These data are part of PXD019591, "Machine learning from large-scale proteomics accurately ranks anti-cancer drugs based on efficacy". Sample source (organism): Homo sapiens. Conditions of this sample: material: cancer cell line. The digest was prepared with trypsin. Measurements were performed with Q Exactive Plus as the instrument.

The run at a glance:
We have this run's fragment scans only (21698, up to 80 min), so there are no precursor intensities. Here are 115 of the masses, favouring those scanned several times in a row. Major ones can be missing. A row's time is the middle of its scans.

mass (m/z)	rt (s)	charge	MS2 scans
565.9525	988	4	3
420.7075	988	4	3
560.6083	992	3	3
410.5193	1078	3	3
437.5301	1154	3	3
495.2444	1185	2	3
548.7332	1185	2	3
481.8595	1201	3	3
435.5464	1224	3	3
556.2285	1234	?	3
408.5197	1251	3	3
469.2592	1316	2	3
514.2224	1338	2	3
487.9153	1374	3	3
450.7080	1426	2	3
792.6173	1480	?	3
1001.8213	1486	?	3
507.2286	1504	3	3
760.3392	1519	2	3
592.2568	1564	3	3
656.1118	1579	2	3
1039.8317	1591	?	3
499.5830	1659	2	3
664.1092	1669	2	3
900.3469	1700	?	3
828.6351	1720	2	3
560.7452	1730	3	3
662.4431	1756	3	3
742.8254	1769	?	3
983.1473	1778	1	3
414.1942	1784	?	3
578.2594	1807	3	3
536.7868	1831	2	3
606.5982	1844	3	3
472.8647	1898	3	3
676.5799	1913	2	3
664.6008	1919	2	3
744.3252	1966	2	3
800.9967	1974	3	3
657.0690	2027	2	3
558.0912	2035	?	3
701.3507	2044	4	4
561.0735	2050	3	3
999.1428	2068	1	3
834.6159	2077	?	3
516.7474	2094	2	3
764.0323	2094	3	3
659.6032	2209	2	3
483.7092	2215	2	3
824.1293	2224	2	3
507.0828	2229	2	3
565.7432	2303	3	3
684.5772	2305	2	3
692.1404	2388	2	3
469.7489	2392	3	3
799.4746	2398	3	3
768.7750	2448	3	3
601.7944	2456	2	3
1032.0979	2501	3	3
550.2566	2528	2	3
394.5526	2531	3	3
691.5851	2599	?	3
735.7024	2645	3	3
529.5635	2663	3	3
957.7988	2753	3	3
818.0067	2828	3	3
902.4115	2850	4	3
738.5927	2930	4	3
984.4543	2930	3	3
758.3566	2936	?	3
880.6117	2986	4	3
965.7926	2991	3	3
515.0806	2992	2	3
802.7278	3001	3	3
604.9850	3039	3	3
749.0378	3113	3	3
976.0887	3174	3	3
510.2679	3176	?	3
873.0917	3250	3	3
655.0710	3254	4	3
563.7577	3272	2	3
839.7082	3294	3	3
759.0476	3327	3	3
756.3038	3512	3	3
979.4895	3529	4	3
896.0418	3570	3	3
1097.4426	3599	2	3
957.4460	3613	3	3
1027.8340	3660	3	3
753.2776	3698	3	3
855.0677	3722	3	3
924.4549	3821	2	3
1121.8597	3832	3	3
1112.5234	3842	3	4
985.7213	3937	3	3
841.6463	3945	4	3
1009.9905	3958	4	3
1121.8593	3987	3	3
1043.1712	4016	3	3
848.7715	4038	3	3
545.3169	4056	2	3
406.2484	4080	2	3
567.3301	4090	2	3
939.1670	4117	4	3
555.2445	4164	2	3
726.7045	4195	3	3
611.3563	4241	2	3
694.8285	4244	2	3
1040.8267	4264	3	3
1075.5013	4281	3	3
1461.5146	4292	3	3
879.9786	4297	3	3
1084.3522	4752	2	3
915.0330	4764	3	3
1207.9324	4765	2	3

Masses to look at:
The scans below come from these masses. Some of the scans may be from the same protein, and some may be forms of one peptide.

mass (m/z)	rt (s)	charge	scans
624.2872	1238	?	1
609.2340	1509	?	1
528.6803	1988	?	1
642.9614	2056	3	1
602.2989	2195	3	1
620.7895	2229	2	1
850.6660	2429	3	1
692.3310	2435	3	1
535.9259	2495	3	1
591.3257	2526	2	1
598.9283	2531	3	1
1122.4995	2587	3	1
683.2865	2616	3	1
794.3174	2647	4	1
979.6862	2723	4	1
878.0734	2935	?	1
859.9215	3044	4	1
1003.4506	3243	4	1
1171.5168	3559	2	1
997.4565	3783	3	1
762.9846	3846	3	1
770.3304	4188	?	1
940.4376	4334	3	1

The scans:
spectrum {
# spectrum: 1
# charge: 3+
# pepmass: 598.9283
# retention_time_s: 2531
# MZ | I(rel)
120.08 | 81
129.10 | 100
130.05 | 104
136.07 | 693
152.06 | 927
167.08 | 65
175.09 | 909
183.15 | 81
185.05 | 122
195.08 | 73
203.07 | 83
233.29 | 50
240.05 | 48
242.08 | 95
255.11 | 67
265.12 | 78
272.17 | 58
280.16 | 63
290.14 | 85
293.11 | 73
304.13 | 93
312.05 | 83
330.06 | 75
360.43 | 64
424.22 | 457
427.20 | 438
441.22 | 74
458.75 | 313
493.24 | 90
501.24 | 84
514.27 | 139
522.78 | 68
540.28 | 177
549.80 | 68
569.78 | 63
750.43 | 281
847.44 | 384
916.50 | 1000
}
Annotated peaks:
* 290.14 = y2 +DR
* 427.20 = y3 +H
* 540.28 = y4 +I
* 750.43 = y6 +PL
* 203.07 = b2 +DS
* 916.50 = y8-98
* 458.75 = y8-98^2+
* 522.78 = y9-98^2+
* 185.05 = b2-18
* 242.08 = b3-18
Candidate sequences:
- DSGTYEQPS[+79.9663]PLIHDR, almost certain

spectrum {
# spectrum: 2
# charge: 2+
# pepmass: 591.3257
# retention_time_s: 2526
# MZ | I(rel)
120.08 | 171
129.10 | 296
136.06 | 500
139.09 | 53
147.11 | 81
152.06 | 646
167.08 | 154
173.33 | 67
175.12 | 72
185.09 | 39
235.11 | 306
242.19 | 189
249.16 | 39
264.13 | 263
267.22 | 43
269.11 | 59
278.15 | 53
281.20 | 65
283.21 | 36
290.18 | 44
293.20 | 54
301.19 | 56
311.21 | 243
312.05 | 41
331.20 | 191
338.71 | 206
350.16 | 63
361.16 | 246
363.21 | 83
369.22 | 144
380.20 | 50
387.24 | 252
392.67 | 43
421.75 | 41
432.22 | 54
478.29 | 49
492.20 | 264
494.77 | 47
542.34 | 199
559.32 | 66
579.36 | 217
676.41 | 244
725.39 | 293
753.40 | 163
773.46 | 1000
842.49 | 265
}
Annotated peaks:
* 175.12 = y1 +R
* 369.22 = y3 +PP
* 579.36 = y5 +PL
* 290.18 = y5^2+
* 676.41 = y6 +P
* 338.71 = y6^2+
* 773.46 = y7 +P
* 387.24 = y7^2+
* 242.19 = b2 +KL
* 842.49 = y8-98
* 421.75 = y8-98^2+
* 478.29 = y9-98^2+
* 311.21 = b3-98
* 542.34 = precursor-98^2+
Candidate sequences:
- KLS[+79.9663]PPPLPPR, almost certain

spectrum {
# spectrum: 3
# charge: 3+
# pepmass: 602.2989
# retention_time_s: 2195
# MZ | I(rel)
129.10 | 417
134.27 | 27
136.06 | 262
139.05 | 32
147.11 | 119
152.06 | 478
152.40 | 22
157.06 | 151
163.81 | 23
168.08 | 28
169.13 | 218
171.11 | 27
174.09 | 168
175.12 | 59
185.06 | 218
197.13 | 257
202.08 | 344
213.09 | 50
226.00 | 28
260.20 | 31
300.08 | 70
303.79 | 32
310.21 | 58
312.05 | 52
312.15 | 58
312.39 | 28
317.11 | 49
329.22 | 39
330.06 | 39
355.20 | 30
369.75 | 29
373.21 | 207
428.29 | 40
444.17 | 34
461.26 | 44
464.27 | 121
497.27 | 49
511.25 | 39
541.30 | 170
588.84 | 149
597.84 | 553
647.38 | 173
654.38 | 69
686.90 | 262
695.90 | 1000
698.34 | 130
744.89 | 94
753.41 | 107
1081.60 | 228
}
Annotated peaks:
* 147.11 = y1 +K
* 260.20 = y2 +L
* 511.25 = y8^2+
* 744.89 = y13^2+
* 202.08 = b2 +NS
* 317.11 = b3 +D
* 129.10 = y1-18
* 329.22 = y3-98
* 428.29 = y4-98
* 1081.60 = y10-98
* 541.30 = y10-98^2+
* 597.84 = y11-98^2+
* 647.38 = y12-98^2+
* 695.90 = y13-98^2+
* 753.41 = y14-98^2+
* 185.06 = b2-17
* 300.08 = b3-17
* 174.09 = a2
* 169.13 = internal-PV-28
* 171.11 = internal-IG
* 197.13 = internal-PV
* 213.09 = internal-DP
* 310.21 = internal-PVI
* 312.15 = internal-DPV
Candidate sequences:
- NSDPVIGTHTEKVS[+79.9663]LK, highly likely
- NSDPVIGTHT[+79.9663]EKVSLK, less likely
The doubt is over which residue is modified.

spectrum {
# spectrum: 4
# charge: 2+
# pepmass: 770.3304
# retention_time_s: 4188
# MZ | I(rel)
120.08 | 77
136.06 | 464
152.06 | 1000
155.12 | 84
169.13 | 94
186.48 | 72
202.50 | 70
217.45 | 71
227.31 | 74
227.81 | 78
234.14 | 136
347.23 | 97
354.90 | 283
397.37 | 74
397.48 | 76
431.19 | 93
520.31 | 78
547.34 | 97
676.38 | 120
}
Annotated peaks:
* 234.14 = y2 +SK
* 347.23 = y3 +L
* 547.34 = y5 +SL
* 676.38 = y6 +E
Candidate sequences:
- LS[+79.9663]STDS[+79.9663]LESLLSK, less likely
- LSS[+79.9663]TDS[+79.9663]LESLLSK, less likely
- LS[+79.9663]S[+79.9663]TDSLESLLSK, less likely
- LS[+79.9663]ST[+79.9663]DSLESLLSK, less likely
The doubt is over which residue is modified.

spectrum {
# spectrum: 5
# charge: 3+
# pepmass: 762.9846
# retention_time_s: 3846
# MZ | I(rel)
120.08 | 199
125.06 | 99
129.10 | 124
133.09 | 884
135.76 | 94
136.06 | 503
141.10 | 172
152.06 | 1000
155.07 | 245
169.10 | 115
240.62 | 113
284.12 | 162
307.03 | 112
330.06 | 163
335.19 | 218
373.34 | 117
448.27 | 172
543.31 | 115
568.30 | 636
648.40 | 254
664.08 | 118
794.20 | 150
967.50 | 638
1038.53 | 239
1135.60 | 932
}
Annotated peaks:
* 335.19 = y3 +STK
* 448.27 = y4 +L
* 648.40 = y6 +TV
* 967.50 = y9 +DGF
* 1135.60 = y11 +PA
* 568.30 = y11^2+
* 129.10 = y1-18
* 141.10 = internal-PA-28
* 169.10 = internal-PA
* 284.12 = internal-PAD
* 120.08 = Imm-F
Candidate sequences:
- AAS[+79.9663]ADS[+79.9663]TTEGTPADGFTVLSTK, less likely
- AASADS[+79.9663]TT[+79.9663]EGTPADGFTVLSTK, less likely
- AAS[+79.9663]ADST[+79.9663]TEGTPADGFTVLSTK, less likely
- AASADS[+79.9663]T[+79.9663]TEGTPADGFTVLSTK, less likely
The doubt is over which residue is modified.

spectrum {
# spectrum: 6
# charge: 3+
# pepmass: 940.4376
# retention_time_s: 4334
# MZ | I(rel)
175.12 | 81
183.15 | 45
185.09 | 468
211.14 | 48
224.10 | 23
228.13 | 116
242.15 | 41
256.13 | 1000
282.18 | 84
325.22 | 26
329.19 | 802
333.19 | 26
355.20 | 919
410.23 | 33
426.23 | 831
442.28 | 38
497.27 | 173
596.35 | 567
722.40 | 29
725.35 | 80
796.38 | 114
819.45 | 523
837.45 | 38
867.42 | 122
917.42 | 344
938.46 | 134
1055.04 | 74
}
Annotated peaks:
* 175.12 = y1 +R
* 329.19 = y3 +PG
* 442.28 = y4 +L
* 596.35 = y6 +PG
* 917.42 = y9 +PGS[+79.9663]
* 185.09 = b2 +[+42.0106]-AA
* 256.13 = b3 +A
* 355.20 = b4 +V
* 426.23 = b5 +A
* 497.27 = b6 +A
* 333.19 = y7-98^2+
* 722.40 = y8-98
* 819.45 = y9-98
* 228.13 = a3
* 183.15 = internal-PL-28
* 211.14 = internal-PL
* 242.15 = internal-AAV
* 282.18 = internal-APL
Candidate sequences:
- [+42.0106]-AAAVAAPLAAGGEEAAATTS[+79.9663]VPGS[+79.9663]PGLPGR, about even
- [+42.0106]-AAAVAAPLAAGGEEAAATT[+79.9663]SVPGS[+79.9663]PGLPGR, less likely
- [+42.0106]-AAAVAAPLAAGGEEAAAT[+79.9663]TSVPGS[+79.9663]PGLPGR, less likely
The doubt is over which residue is modified.

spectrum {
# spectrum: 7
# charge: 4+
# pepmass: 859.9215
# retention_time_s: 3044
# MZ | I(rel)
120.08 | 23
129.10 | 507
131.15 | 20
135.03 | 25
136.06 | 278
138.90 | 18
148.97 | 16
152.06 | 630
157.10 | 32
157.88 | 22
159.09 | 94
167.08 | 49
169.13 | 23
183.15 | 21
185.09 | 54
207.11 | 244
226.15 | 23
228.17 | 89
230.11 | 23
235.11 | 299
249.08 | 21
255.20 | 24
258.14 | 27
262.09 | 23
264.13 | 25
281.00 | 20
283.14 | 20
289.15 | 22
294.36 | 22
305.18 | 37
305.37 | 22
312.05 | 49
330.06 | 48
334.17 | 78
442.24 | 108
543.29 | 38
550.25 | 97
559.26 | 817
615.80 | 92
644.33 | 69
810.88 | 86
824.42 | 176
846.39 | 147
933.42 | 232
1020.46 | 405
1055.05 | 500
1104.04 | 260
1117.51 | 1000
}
Annotated peaks:
* 305.18 = y3 +ASK
* 442.24 = y4 +H
* 543.29 = y5 +T
* 644.33 = y6 +T
* 846.39 = y8 +SD
* 933.42 = y9 +S
* 1020.46 = y10 +S
* 1117.51 = y11 +P
* 559.26 = y11^2+
* 615.80 = y12^2+ +L
* 235.11 = b2 +SF
* 334.17 = b3 +V
* 1104.04 = b20^2+
* 129.10 = y1-18
* 550.25 = y11-18^2+
* 1055.05 = b20-98^2+
* 207.11 = a2
* 157.10 = internal-PS-28
* 167.08 = internal-PS-18
* 185.09 = internal-PS
* 228.17 = internal-VK
* 120.08 = Imm-F
Candidate sequences:
- SFVKPPSLANLDKVNSNS[+79.9663]LDLPSSSDTTHASK, less likely
- SFVKPPS[+79.9663]LANLDKVNSNSLDLPSSSDTTHASK, less likely
- SFVKPPSLANLDKVNS[+79.9663]NSLDLPSSSDTTHASK, less likely
The doubt is over which residue is modified.

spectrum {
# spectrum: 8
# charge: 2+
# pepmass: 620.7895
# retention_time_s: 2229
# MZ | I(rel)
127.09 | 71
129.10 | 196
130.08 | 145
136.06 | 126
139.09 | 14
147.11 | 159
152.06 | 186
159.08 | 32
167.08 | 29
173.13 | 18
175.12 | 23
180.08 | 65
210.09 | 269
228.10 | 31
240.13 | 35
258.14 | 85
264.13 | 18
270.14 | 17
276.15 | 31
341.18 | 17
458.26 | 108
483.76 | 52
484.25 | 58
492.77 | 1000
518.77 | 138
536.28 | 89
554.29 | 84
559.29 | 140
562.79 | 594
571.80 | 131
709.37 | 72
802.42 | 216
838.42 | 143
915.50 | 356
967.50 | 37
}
Annotated peaks:
* 147.11 = y1 +K
* 276.15 = y2 +E
* 559.29 = y4 +PW
* 802.42 = y6 +SR
* 915.50 = y7 +L
* 458.26 = y7^2+
* 159.08 = b2 +AS
* 129.10 = y1-18
* 130.08 = y1-17
* 258.14 = y2-18
* 492.77 = y8-98^2+
* 536.28 = y9-98^2+
* 228.10 = b3-98
* 341.18 = b4-98
* 571.80 = precursor-98^2+
Candidate sequences:
- ASS[+79.9663]LSRPWEK, almost certain

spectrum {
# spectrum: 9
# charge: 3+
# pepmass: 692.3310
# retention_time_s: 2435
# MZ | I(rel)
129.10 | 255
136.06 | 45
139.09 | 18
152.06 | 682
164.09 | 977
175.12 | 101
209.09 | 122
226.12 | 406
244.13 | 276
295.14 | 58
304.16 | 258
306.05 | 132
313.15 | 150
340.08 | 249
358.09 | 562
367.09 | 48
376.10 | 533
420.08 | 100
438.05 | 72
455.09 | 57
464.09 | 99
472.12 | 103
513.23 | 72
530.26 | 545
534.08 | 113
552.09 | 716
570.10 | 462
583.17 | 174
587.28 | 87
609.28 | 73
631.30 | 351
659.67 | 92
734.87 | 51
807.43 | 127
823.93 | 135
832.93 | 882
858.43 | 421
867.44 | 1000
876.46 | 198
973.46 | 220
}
Annotated peaks:
* 175.12 = y1 +R
* 304.16 = y2 +E
* 530.26 = y4 +PE
* 631.30 = y5 +T
* 858.43 = y7 +NL
* 973.46 = y8 +D
* 734.87 = y12^2+
* 832.93 = y14^2+ +PV
* 244.13 = b2 +DK
* 609.28 = b10^2+
* 513.23 = y4-17
* 823.93 = y14-18^2+
* 867.44 = y15-98^2+
* 226.12 = b2-18
* 313.15 = b3-98
* 659.67 = precursor-98^3+
Candidate sequences:
- DKS[+79.9663]PVREPIDNLTPEER, almost certain

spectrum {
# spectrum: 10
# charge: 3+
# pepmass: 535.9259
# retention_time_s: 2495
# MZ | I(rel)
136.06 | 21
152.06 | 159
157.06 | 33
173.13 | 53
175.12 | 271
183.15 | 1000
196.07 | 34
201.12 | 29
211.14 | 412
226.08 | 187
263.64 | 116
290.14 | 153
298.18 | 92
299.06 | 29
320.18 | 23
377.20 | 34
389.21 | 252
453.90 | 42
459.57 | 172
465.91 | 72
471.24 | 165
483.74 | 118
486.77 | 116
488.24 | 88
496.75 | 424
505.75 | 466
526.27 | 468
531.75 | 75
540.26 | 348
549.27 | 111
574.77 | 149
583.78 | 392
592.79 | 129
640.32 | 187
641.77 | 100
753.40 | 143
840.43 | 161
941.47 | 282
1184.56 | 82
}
Annotated peaks:
* 175.12 = y1 +R
* 290.14 = y2 +D
* 389.21 = y3 +V
* 526.27 = y4 +H
* 263.64 = y4^2+
* 320.18 = y5^2+ +L
* 753.40 = y6 +N
* 377.20 = y6^2+
* 840.43 = y7 +S
* 941.47 = y8 +T
* 471.24 = y8^2+
* 641.77 = y11^2+ +SSS[+79.9663]
* 211.14 = b2 +LP
* 505.75 = y9-98^2+
* 549.27 = y10-98^2+
* 1184.56 = y11-98
* 592.79 = y11-98^2+
* 183.15 = a2
* 173.13 = internal-IS-28
* 201.12 = internal-IS
* 298.18 = internal-PIS
Candidate sequences:
- LPISSS[+79.9663]TSNLHVDR, more likely than not
- LPISS[+79.9663]STSNLHVDR, less likely
The doubt is over which residue is modified.

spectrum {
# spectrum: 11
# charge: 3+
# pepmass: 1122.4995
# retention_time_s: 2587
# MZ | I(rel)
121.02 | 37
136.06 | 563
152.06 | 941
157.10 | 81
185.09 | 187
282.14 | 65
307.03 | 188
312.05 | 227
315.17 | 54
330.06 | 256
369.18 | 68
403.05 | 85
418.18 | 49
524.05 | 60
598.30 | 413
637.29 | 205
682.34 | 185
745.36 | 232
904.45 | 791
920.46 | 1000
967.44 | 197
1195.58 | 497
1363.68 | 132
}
Annotated peaks:
* 637.29 = y6
* 904.45 = y9 +PAV
* 1195.58 = y12 +PGH
* 598.30 = y12^2+
* 1363.68 = y14 +PA
* 682.34 = y14^2+
* 185.09 = b2 +[+42.0106]-AA
* 282.14 = b3 +P
* 369.18 = b4 +S
* 315.17 = y3-17
* 745.36 = y16-98^2+
* 920.46 = y20-98^2+
* 157.10 = a2
Candidate sequences:
- [+42.0106]-AAPSPSGGGGSGGGSGSGTPGPVGS[+79.9663]PAPGHPAVSSMQGK, about even

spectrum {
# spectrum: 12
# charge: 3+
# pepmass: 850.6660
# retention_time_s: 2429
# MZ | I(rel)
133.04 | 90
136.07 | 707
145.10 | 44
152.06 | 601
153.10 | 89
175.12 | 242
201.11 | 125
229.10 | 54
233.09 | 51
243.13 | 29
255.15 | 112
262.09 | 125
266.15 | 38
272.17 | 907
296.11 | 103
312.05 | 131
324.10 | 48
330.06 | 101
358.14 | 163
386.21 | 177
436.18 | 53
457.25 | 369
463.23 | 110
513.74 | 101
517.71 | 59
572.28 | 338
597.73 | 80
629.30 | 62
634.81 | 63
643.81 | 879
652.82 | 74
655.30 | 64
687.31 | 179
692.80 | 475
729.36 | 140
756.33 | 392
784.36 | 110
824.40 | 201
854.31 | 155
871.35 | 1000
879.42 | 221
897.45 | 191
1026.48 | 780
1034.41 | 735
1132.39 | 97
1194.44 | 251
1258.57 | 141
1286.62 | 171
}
Annotated peaks:
* 175.12 = y1 +R
* 272.17 = y2 +P
* 386.21 = y3 +N
* 457.25 = y4 +A
* 572.28 = y5 +D
* 687.31 = y6 +D
* 854.31 = y7 +S[+79.9663]
* 1132.39 = y9 +YD
* 784.36 = b8
* 897.45 = b9 +L
* 1026.48 = b10 +E
* 513.74 = b10^2+
* 1258.57 = b12 +MT
* 255.15 = y2-17
* 756.33 = y7-98
* 871.35 = y8-98
* 436.18 = y8-98^2+
* 1034.41 = y9-98
* 517.71 = y9-98^2+
* 1194.44 = y10-98
* 597.73 = y10-98^2+
* 879.42 = b9-18
* 233.09 = internal-MT
* 243.13 = internal-LE
* 262.09 = internal-TC[+57.0215]
* 296.11 = internal-C[+57.0215]Y-28
* 324.10 = internal-C[+57.0215]Y
* 133.04 = Imm-C(cam)
Candidate sequences:
- GSQVTHSSLEMTC[+57.0215]YDS[+79.9663]DDANPR, almost certain

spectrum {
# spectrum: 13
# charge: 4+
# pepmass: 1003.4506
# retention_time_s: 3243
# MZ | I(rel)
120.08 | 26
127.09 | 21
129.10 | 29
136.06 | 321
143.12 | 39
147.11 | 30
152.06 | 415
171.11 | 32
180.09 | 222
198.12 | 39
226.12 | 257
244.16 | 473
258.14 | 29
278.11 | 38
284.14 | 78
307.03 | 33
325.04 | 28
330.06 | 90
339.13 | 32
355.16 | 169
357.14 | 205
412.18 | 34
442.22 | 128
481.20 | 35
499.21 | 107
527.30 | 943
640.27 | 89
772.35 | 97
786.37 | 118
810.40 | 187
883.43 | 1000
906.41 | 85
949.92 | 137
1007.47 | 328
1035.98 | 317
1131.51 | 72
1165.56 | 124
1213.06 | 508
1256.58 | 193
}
Annotated peaks:
* 147.11 = y1 +K
* 244.16 = y2 +P
* 527.30 = y4 +PW
* 786.37 = y7 +GSD
* 883.43 = y8 +P
* 442.22 = y8^2+
* 1165.56 = y11 +GPQ
* 1007.47 = y19^2+
* 1035.98 = y20^2+ +G
* 1213.06 = y23^2+ +PQE
* 1256.58 = y24^2+ +S
* 171.11 = b2 +GL
* 258.14 = b3 +S
* 129.10 = y1-18
* 499.21 = b6-98
* 810.40 = b9-98
* 143.12 = a2
* 198.12 = internal-PQ-28
* 226.12 = internal-PQ
* 278.11 = internal-NY
* 284.14 = internal-PW
* 355.16 = internal-PQE
* 357.14 = internal-PGSD
* 412.18 = internal-PQEG
* 640.27 = internal-PGSDPW
Candidate sequences:
- GLSGS[+79.9663]DPTLNYNSLSPQEGPPNHSTSQGPQPGSDPWPK, about even
- GLSGSDPTLNYNS[+79.9663]LSPQEGPPNHSTSQGPQPGSDPWPK, less likely
- GLSGSDPT[+79.9663]LNYNSLSPQEGPPNHSTSQGPQPGSDPWPK, less likely
- GLSGSDPTLNY[+79.9663]NSLSPQEGPPNHSTSQGPQPGSDPWPK, less likely
The doubt is over which residue is modified.

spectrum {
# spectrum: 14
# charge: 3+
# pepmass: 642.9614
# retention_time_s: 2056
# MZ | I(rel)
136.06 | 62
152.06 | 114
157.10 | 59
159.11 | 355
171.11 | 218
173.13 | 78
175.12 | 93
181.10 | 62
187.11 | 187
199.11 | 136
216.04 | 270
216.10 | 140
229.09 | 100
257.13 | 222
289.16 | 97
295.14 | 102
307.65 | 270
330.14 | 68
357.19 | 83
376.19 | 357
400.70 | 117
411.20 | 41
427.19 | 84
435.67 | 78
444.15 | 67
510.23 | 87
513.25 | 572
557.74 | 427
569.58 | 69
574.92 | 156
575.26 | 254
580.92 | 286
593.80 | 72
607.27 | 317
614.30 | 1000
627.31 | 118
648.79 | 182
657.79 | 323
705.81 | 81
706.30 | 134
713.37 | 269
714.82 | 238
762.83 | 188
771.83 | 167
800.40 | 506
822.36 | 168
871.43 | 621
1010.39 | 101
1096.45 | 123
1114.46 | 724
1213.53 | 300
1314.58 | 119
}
Annotated peaks:
* 175.12 = y1 +R
* 289.16 = y2 +N
* 376.19 = y3 +S
* 513.25 = y4 +H
* 257.13 = y4^2+
* 614.30 = y5 +T
* 307.65 = y5^2+
* 713.37 = y6 +V
* 357.19 = y6^2+
* 800.40 = y7 +S
* 400.70 = y7^2+
* 871.43 = y8 +A
* 1114.46 = y9 +Y[+79.9663]
* 557.74 = y9^2+
* 1213.53 = y10 +V
* 607.27 = y10^2+
* 1314.58 = y11 +T
* 657.79 = y11^2+
* 714.82 = y12^2+ +N
* 771.83 = y13^2+ +N
* 822.36 = y14^2+ +T
* 580.92 = y15^3+ +P
* 187.11 = b2 +VS
* 1096.45 = y9-18
* 648.79 = y11-18^2+
* 705.81 = y12-18^2+
* 706.30 = y12-17^2+
* 762.83 = y13-18^2+
* 159.11 = a2
* 171.11 = internal-PT-28
* 181.10 = internal-PT-18
* 199.11 = internal-PT
* 216.10 = internal-TN
* 229.09 = internal-NN
* 330.14 = internal-TNN
* 427.19 = internal-PTNN
* 444.15 = internal-TVY[+79.9663]
* 627.31 = internal-PTNNTV
* 216.04 = Imm-Y(ph)
Candidate sequences:
- VSPTNNTVY[+79.9663]ASVTHSNR, almost certain

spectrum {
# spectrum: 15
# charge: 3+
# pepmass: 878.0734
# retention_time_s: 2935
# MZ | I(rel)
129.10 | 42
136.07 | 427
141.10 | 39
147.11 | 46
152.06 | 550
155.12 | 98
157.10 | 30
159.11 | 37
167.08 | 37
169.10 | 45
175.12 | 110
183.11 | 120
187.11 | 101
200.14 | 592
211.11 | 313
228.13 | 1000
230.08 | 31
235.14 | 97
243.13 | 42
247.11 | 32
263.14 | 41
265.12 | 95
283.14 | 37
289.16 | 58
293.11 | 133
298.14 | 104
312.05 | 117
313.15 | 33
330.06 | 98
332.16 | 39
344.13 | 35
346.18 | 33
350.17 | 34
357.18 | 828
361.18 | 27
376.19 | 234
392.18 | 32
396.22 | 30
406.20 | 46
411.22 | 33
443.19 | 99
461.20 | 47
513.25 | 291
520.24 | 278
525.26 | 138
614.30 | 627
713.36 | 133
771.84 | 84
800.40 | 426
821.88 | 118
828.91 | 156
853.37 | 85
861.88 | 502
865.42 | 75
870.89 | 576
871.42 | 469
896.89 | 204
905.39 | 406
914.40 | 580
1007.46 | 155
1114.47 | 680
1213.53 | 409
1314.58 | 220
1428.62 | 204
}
Compared with scan 14, the neutral mass is about 705.34 Da heavier. Shared peaks include scan 14's y4, y5, y6, y7, y9, y10, y11 and y13^2+.
Annotated peaks:
* 175.12 = y1 +R
* 289.16 = y2 +N
* 376.19 = y3 +S
* 513.25 = y4 +H
* 614.30 = y5 +T
* 713.36 = y6 +V
* 800.40 = y7 +S
* 1114.47 = y9 +Y[+79.9663]A
* 1213.53 = y10 +V
* 1314.58 = y11 +T
* 1428.62 = y12 +N
* 771.84 = y13^2+ +N
* 870.89 = y15^2+ +PT
* 914.40 = y16^2+ +S
* 1007.46 = y18^2+ +SV
* 228.13 = b2 +NL
* 357.18 = b3 +E
* 520.24 = b4 +Y
* 861.88 = y15-18^2+
* 211.11 = b2-17
* 200.14 = a2
* 159.11 = internal-VS-28
* 169.10 = internal-VS-18
* 187.11 = internal-VS
* 235.14 = internal-YV-28
* 243.13 = internal-LE
* 263.14 = internal-YV
* 265.12 = internal-EY-28
* 293.11 = internal-EY
* 313.15 = internal-PTN
* 332.16 = internal-YVS-18
* 350.17 = internal-YVS
* 392.18 = internal-EYV
* 406.20 = internal-LEY
Candidate sequences:
- NLEYVSVSPTNNTVY[+79.9663]ASVTHSNR, almost certain

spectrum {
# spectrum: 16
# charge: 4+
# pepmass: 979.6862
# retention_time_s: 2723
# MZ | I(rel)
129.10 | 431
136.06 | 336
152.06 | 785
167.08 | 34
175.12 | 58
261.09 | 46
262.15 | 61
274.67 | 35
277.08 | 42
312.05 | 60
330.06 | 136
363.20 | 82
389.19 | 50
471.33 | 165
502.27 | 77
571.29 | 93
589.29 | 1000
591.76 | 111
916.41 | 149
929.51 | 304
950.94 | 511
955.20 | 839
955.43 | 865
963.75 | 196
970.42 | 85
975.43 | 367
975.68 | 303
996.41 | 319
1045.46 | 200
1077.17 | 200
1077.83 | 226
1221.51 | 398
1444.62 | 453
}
Annotated peaks:
* 175.12 = y1 +R
* 262.15 = y2 +S
* 363.20 = y3 +T
* 996.41 = y27^3+
* 389.19 = b3 +KME
* 502.27 = b4 +L
* 589.29 = b5 +S
* 929.51 = b8 +LNI
* 916.41 = y9-98
* 1045.46 = y10-98
* 591.76 = y11-98^2+
* 1221.51 = y23-98^2+
* 571.29 = b5-18
* 955.20 = precursor-98^4+
* 975.43 = precursor-17^4+
* 261.09 = internal-ME
* 975.68 = precursor-17^4+ isotope
Candidate sequences:
- KMELSLNIPVNHGPQEESC[+57.0215]GSSQLHENSGS[+79.9663]PETSR, more likely than not
- KMELSLNIPVNHGPQEESC[+57.0215]GSSQLHENS[+79.9663]GSPETSR, less likely
The doubt is over which residue is modified.

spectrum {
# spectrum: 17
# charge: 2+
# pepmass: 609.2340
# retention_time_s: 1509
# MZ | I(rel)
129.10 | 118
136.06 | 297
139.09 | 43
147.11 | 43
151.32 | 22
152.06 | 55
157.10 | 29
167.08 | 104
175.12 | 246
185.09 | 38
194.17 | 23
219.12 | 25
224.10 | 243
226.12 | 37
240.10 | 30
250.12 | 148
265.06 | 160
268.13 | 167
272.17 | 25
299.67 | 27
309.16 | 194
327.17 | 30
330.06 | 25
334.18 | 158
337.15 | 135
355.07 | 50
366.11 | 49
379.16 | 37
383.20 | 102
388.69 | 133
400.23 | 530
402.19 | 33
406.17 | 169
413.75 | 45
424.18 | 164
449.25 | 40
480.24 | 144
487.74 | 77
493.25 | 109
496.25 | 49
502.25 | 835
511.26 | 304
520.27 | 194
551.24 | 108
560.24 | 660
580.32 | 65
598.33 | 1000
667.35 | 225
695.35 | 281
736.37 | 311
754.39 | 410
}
Annotated peaks:
* 175.12 = y1 +R
* 400.23 = y3 +PQ
* 598.33 = y5 +PT
* 299.67 = y5^2+
* 265.06 = b2 +S[+79.9663]P
* 366.11 = b3 +T
* 383.20 = y3-17
* 580.32 = y5-18
* 667.35 = y6-98
* 334.18 = y6-98^2+
* 754.39 = y7-98
* 167.08 = b2-98
* 268.13 = b3-98
* 560.24 = precursor-98^2+
* 226.12 = internal-PQ
* 309.16 = internal-TPQ-18
* 327.17 = internal-TPQ
Candidate sequences:
- S[+79.9663]PTSS[+79.9663]PTPQR, highly likely

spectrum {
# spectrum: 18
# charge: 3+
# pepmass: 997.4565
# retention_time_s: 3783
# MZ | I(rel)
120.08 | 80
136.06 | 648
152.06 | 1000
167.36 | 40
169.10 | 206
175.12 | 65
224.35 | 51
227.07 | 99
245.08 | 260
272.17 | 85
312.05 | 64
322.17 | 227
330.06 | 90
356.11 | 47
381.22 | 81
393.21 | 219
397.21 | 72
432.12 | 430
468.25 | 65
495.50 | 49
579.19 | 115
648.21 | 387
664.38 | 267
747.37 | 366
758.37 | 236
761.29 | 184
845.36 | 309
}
Annotated peaks:
* 381.22 = y3 +PHK
* 468.25 = y4 +S
* 664.38 = y6 +PV
* 758.37 = y14^2+
* 322.17 = b3 +[-17.0265]-QLP
* 393.21 = b4 +A
* 397.21 = internal-PALD
Candidate sequences:
- [-17.0265]-QLPALDGSLM[+15.9949]GPES[+79.9663]PPAQEEEAPVSPHK, about even
- [-17.0265]-QLPALDGS[+79.9663]LM[+15.9949]GPESPPAQEEEAPVSPHK, less likely
The doubt is over which residue is modified.

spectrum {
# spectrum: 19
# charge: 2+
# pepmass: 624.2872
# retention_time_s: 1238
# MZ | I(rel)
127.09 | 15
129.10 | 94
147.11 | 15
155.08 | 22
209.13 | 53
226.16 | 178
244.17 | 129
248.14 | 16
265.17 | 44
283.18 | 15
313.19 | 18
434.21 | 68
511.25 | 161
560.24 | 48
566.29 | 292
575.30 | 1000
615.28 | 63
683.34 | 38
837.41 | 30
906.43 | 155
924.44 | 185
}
Annotated peaks:
* 147.11 = y1 +K
* 244.17 = y2 +P
* 560.24 = y11^2+
* 226.16 = b2 +KP
* 283.18 = b3 +G
* 837.41 = b9
* 129.10 = y1-18
* 313.19 = y3-98
* 683.34 = y7-98
* 434.21 = y9-98^2+
* 924.44 = y10-98
* 511.25 = y11-98^2+
* 209.13 = b2-17
* 265.17 = b3-18
* 906.43 = b10-98
* 575.30 = precursor-98^2+
* 615.28 = precursor-18^2+
* 127.09 = internal-PG-28
* 155.08 = internal-PG
Candidate sequences:
- KPGPSGPSES[+79.9663]PK, almost certain

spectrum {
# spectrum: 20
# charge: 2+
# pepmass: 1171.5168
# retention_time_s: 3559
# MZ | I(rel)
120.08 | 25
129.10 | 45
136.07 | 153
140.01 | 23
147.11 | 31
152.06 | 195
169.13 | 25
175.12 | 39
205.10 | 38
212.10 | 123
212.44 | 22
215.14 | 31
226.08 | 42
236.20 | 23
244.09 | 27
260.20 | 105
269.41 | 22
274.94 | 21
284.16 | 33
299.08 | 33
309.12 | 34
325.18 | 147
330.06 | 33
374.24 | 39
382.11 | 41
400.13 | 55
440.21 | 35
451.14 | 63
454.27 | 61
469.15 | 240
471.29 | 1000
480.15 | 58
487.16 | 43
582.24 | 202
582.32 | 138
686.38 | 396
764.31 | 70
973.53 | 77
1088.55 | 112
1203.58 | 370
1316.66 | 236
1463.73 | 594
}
Annotated peaks:
* 147.11 = y1 +K
* 260.20 = y2 +L
* 374.24 = y3 +N
* 471.29 = y4 +P
* 686.38 = y6 +SQ
* 973.53 = y9 +STV
* 1088.55 = y10 +D
* 1203.58 = y11 +D
* 1316.66 = y12 +L
* 1463.73 = y13 +F
* 129.10 = y1-18
* 454.27 = y4-17
* 582.32 = y5-17
* 480.15 = b4-98
* 212.10 = internal-PN
* 215.14 = internal-TI
* 325.18 = internal-PNL
* 120.08 = Imm-F
Candidate sequences:
- YSS[+79.9663]C[+57.0215]STIFLDDSTVSQPNLK, less likely
- YS[+79.9663]SC[+57.0215]STIFLDDSTVSQPNLK, less likely
- YSSC[+57.0215]S[+79.9663]TIFLDDSTVSQPNLK, less likely
The doubt is over which residue is modified.

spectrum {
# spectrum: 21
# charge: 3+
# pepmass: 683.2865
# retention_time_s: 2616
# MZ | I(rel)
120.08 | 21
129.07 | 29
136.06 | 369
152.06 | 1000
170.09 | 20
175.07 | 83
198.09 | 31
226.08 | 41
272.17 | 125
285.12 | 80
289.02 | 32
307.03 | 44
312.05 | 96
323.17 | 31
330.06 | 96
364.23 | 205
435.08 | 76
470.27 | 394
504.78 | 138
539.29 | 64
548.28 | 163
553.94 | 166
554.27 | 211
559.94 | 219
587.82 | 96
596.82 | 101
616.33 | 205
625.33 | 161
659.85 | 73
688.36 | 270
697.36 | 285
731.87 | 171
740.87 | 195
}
Annotated peaks:
* 272.17 = y2 +PR
* 364.23 = y6^2+
* 470.27 = y8^2+ +PD
* 175.07 = b2 +SS
* 504.78 = y9-98^2+
* 596.82 = y11-98^2+
* 625.33 = y12-98^2+
* 697.36 = y14-98^2+
* 740.87 = y15-98^2+
Candidate sequences:
- SSS[+79.9663]QSGSGPSS[+79.9663]PDSVLRPR, more likely than not
- S[+79.9663]SSQSGSGPSS[+79.9663]PDSVLRPR, less likely
- SS[+79.9663]SQSGSGPSS[+79.9663]PDSVLRPR, less likely
The doubt is over which residue is modified.

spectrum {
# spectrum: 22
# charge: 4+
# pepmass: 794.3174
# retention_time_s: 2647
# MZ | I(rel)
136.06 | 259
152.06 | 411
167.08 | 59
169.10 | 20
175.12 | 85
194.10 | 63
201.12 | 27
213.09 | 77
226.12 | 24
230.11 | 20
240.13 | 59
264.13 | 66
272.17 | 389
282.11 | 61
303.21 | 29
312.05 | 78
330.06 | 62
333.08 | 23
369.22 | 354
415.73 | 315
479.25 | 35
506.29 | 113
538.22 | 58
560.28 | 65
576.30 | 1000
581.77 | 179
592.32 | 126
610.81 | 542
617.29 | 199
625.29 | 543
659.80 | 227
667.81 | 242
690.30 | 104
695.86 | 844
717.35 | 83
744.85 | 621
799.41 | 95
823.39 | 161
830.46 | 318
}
Annotated peaks:
* 175.12 = y1 +R
* 272.17 = y2 +P
* 369.22 = y3 +P
* 506.29 = y4 +H
* 830.46 = y8
* 415.73 = y8^2+
* 581.77 = y11^2+ +GC[+57.0215]D
* 617.29 = y12^2+ +A
* 667.81 = y13^2+ +T
* 717.35 = y14^2+ +V
* 823.39 = y16^2+ +PD
* 538.22 = b6-98
* 230.11 = a3
* 226.12 = internal-PAG
* 333.08 = internal-GC[+57.0215]D
Candidate sequences:
- AGEPNS[+79.9663]PDAEEANS[+79.9663]PDVTAGC[+57.0215]DPAGVHPPR, highly likely

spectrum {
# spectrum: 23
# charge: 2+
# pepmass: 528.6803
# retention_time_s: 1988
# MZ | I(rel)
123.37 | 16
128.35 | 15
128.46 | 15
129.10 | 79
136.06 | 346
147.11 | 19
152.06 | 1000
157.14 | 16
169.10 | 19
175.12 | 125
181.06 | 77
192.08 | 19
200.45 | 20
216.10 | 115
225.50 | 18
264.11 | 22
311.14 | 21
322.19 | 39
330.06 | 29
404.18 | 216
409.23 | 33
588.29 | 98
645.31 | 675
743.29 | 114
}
Annotated peaks:
* 175.12 = y1 +R
* 322.19 = y2 +F
* 216.10 = b2 +SQ
* 743.29 = y6-98
Candidate sequences:
- SQGS[+79.9663]S[+79.9663]QFR, highly likely

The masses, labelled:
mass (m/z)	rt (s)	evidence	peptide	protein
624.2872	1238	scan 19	KPGPSGPSES[+79.9663]PK	CHAMP1
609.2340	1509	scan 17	S[+79.9663]PTSS[+79.9663]PTPQR	DNM1
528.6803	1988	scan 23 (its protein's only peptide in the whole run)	SQGS[+79.9663]S[+79.9663]QFR	PPP2R5A (rests on one peptide)
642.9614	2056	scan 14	VSPTNNTVY[+79.9663]ASVTHSNR	SLAMF6
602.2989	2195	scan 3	NSDPVIGTHTEKVS[+79.9663]LK (site uncertain)	SAMSN1
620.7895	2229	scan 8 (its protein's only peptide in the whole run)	ASS[+79.9663]LSRPWEK	PLEKHO1 (rests on one peptide)
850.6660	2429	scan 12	GSQVTHSSLEMTC[+57.0215]YDS[+79.9663]DDANPR	NAV1
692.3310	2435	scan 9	DKS[+79.9663]PVREPIDNLTPEER	RBM39
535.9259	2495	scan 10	LPISSS[+79.9663]TSNLHVDR (site uncertain)	TTC7B
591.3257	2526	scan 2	KLS[+79.9663]PPPLPPR	PIK3C2B
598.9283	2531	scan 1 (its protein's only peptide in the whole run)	DSGTYEQPS[+79.9663]PLIHDR	PEAR1 (rests on one peptide)
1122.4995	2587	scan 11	[+42.0106]-AAPSPSGGGGSGGGSGSGTPGPVGS[+79.9663]PAPGHPAVSSMQGK (uncertain)	MAP2K4, if the peptide is right
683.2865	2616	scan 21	SSS[+79.9663]QSGSGPSS[+79.9663]PDSVLRPR (site uncertain)	LRCH4
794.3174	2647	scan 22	AGEPNS[+79.9663]PDAEEANS[+79.9663]PDVTAGC[+57.0215]DPAGVHPPR	NSUN2
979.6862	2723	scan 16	KMELSLNIPVNHGPQEESC[+57.0215]GSSQLHENSGS[+79.9663]PETSR (site uncertain)	RIPK2
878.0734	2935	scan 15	NLEYVSVSPTNNTVY[+79.9663]ASVTHSNR	SLAMF6
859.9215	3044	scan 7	SFVKPPSLANLDKVNSNS[+79.9663]LDLPSSSDTTHASK (site uncertain)	NAV1
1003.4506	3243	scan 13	GLSGS[+79.9663]DPTLNYNSLSPQEGPPNHSTSQGPQPGSDPWPK (only a guess)	PIK3C2B, if the peptide is right
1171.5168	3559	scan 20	YSS[+79.9663]C[+57.0215]STIFLDDSTVSQPNLK (site uncertain)	CCNY
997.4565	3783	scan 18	[-17.0265]-QLPALDGSLM[+15.9949]GPES[+79.9663]PPAQEEEAPVSPHK (uncertain)	KRI1, if the peptide is right
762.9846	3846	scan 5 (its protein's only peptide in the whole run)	AAS[+79.9663]ADS[+79.9663]TTEGTPADGFTVLSTK (only a guess)	MACROH2A1, if the peptide is right (rests on one peptide)
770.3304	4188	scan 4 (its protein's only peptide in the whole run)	LS[+79.9663]STDS[+79.9663]LESLLSK (only a guess)	HBS1L, if the peptide is right (rests on one peptide)
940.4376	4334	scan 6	[+42.0106]-AAAVAAPLAAGGEEAAATTS[+79.9663]VPGS[+79.9663]PGLPGR (site uncertain)	LRCH4

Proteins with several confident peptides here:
- Scans 6 and 21: 2 peptides of Leucine-rich repeat and calponin homology domain-containing protein 4 (LRCH4, O75427). These scans cover residues 2-31 and 511-529 of its 683 residues.
- Scans 7 and 12: 2 peptides of Neuron navigator 1 (NAV1, Q8NEY1). These scans cover residues 281-302 and 791-822 of its 1877 residues.
- Scans 14 and 15: 2 peptides of SLAM family member 6 (SLAMF6, Q96DU3). These scans cover residues 271-293 of its 332 residues.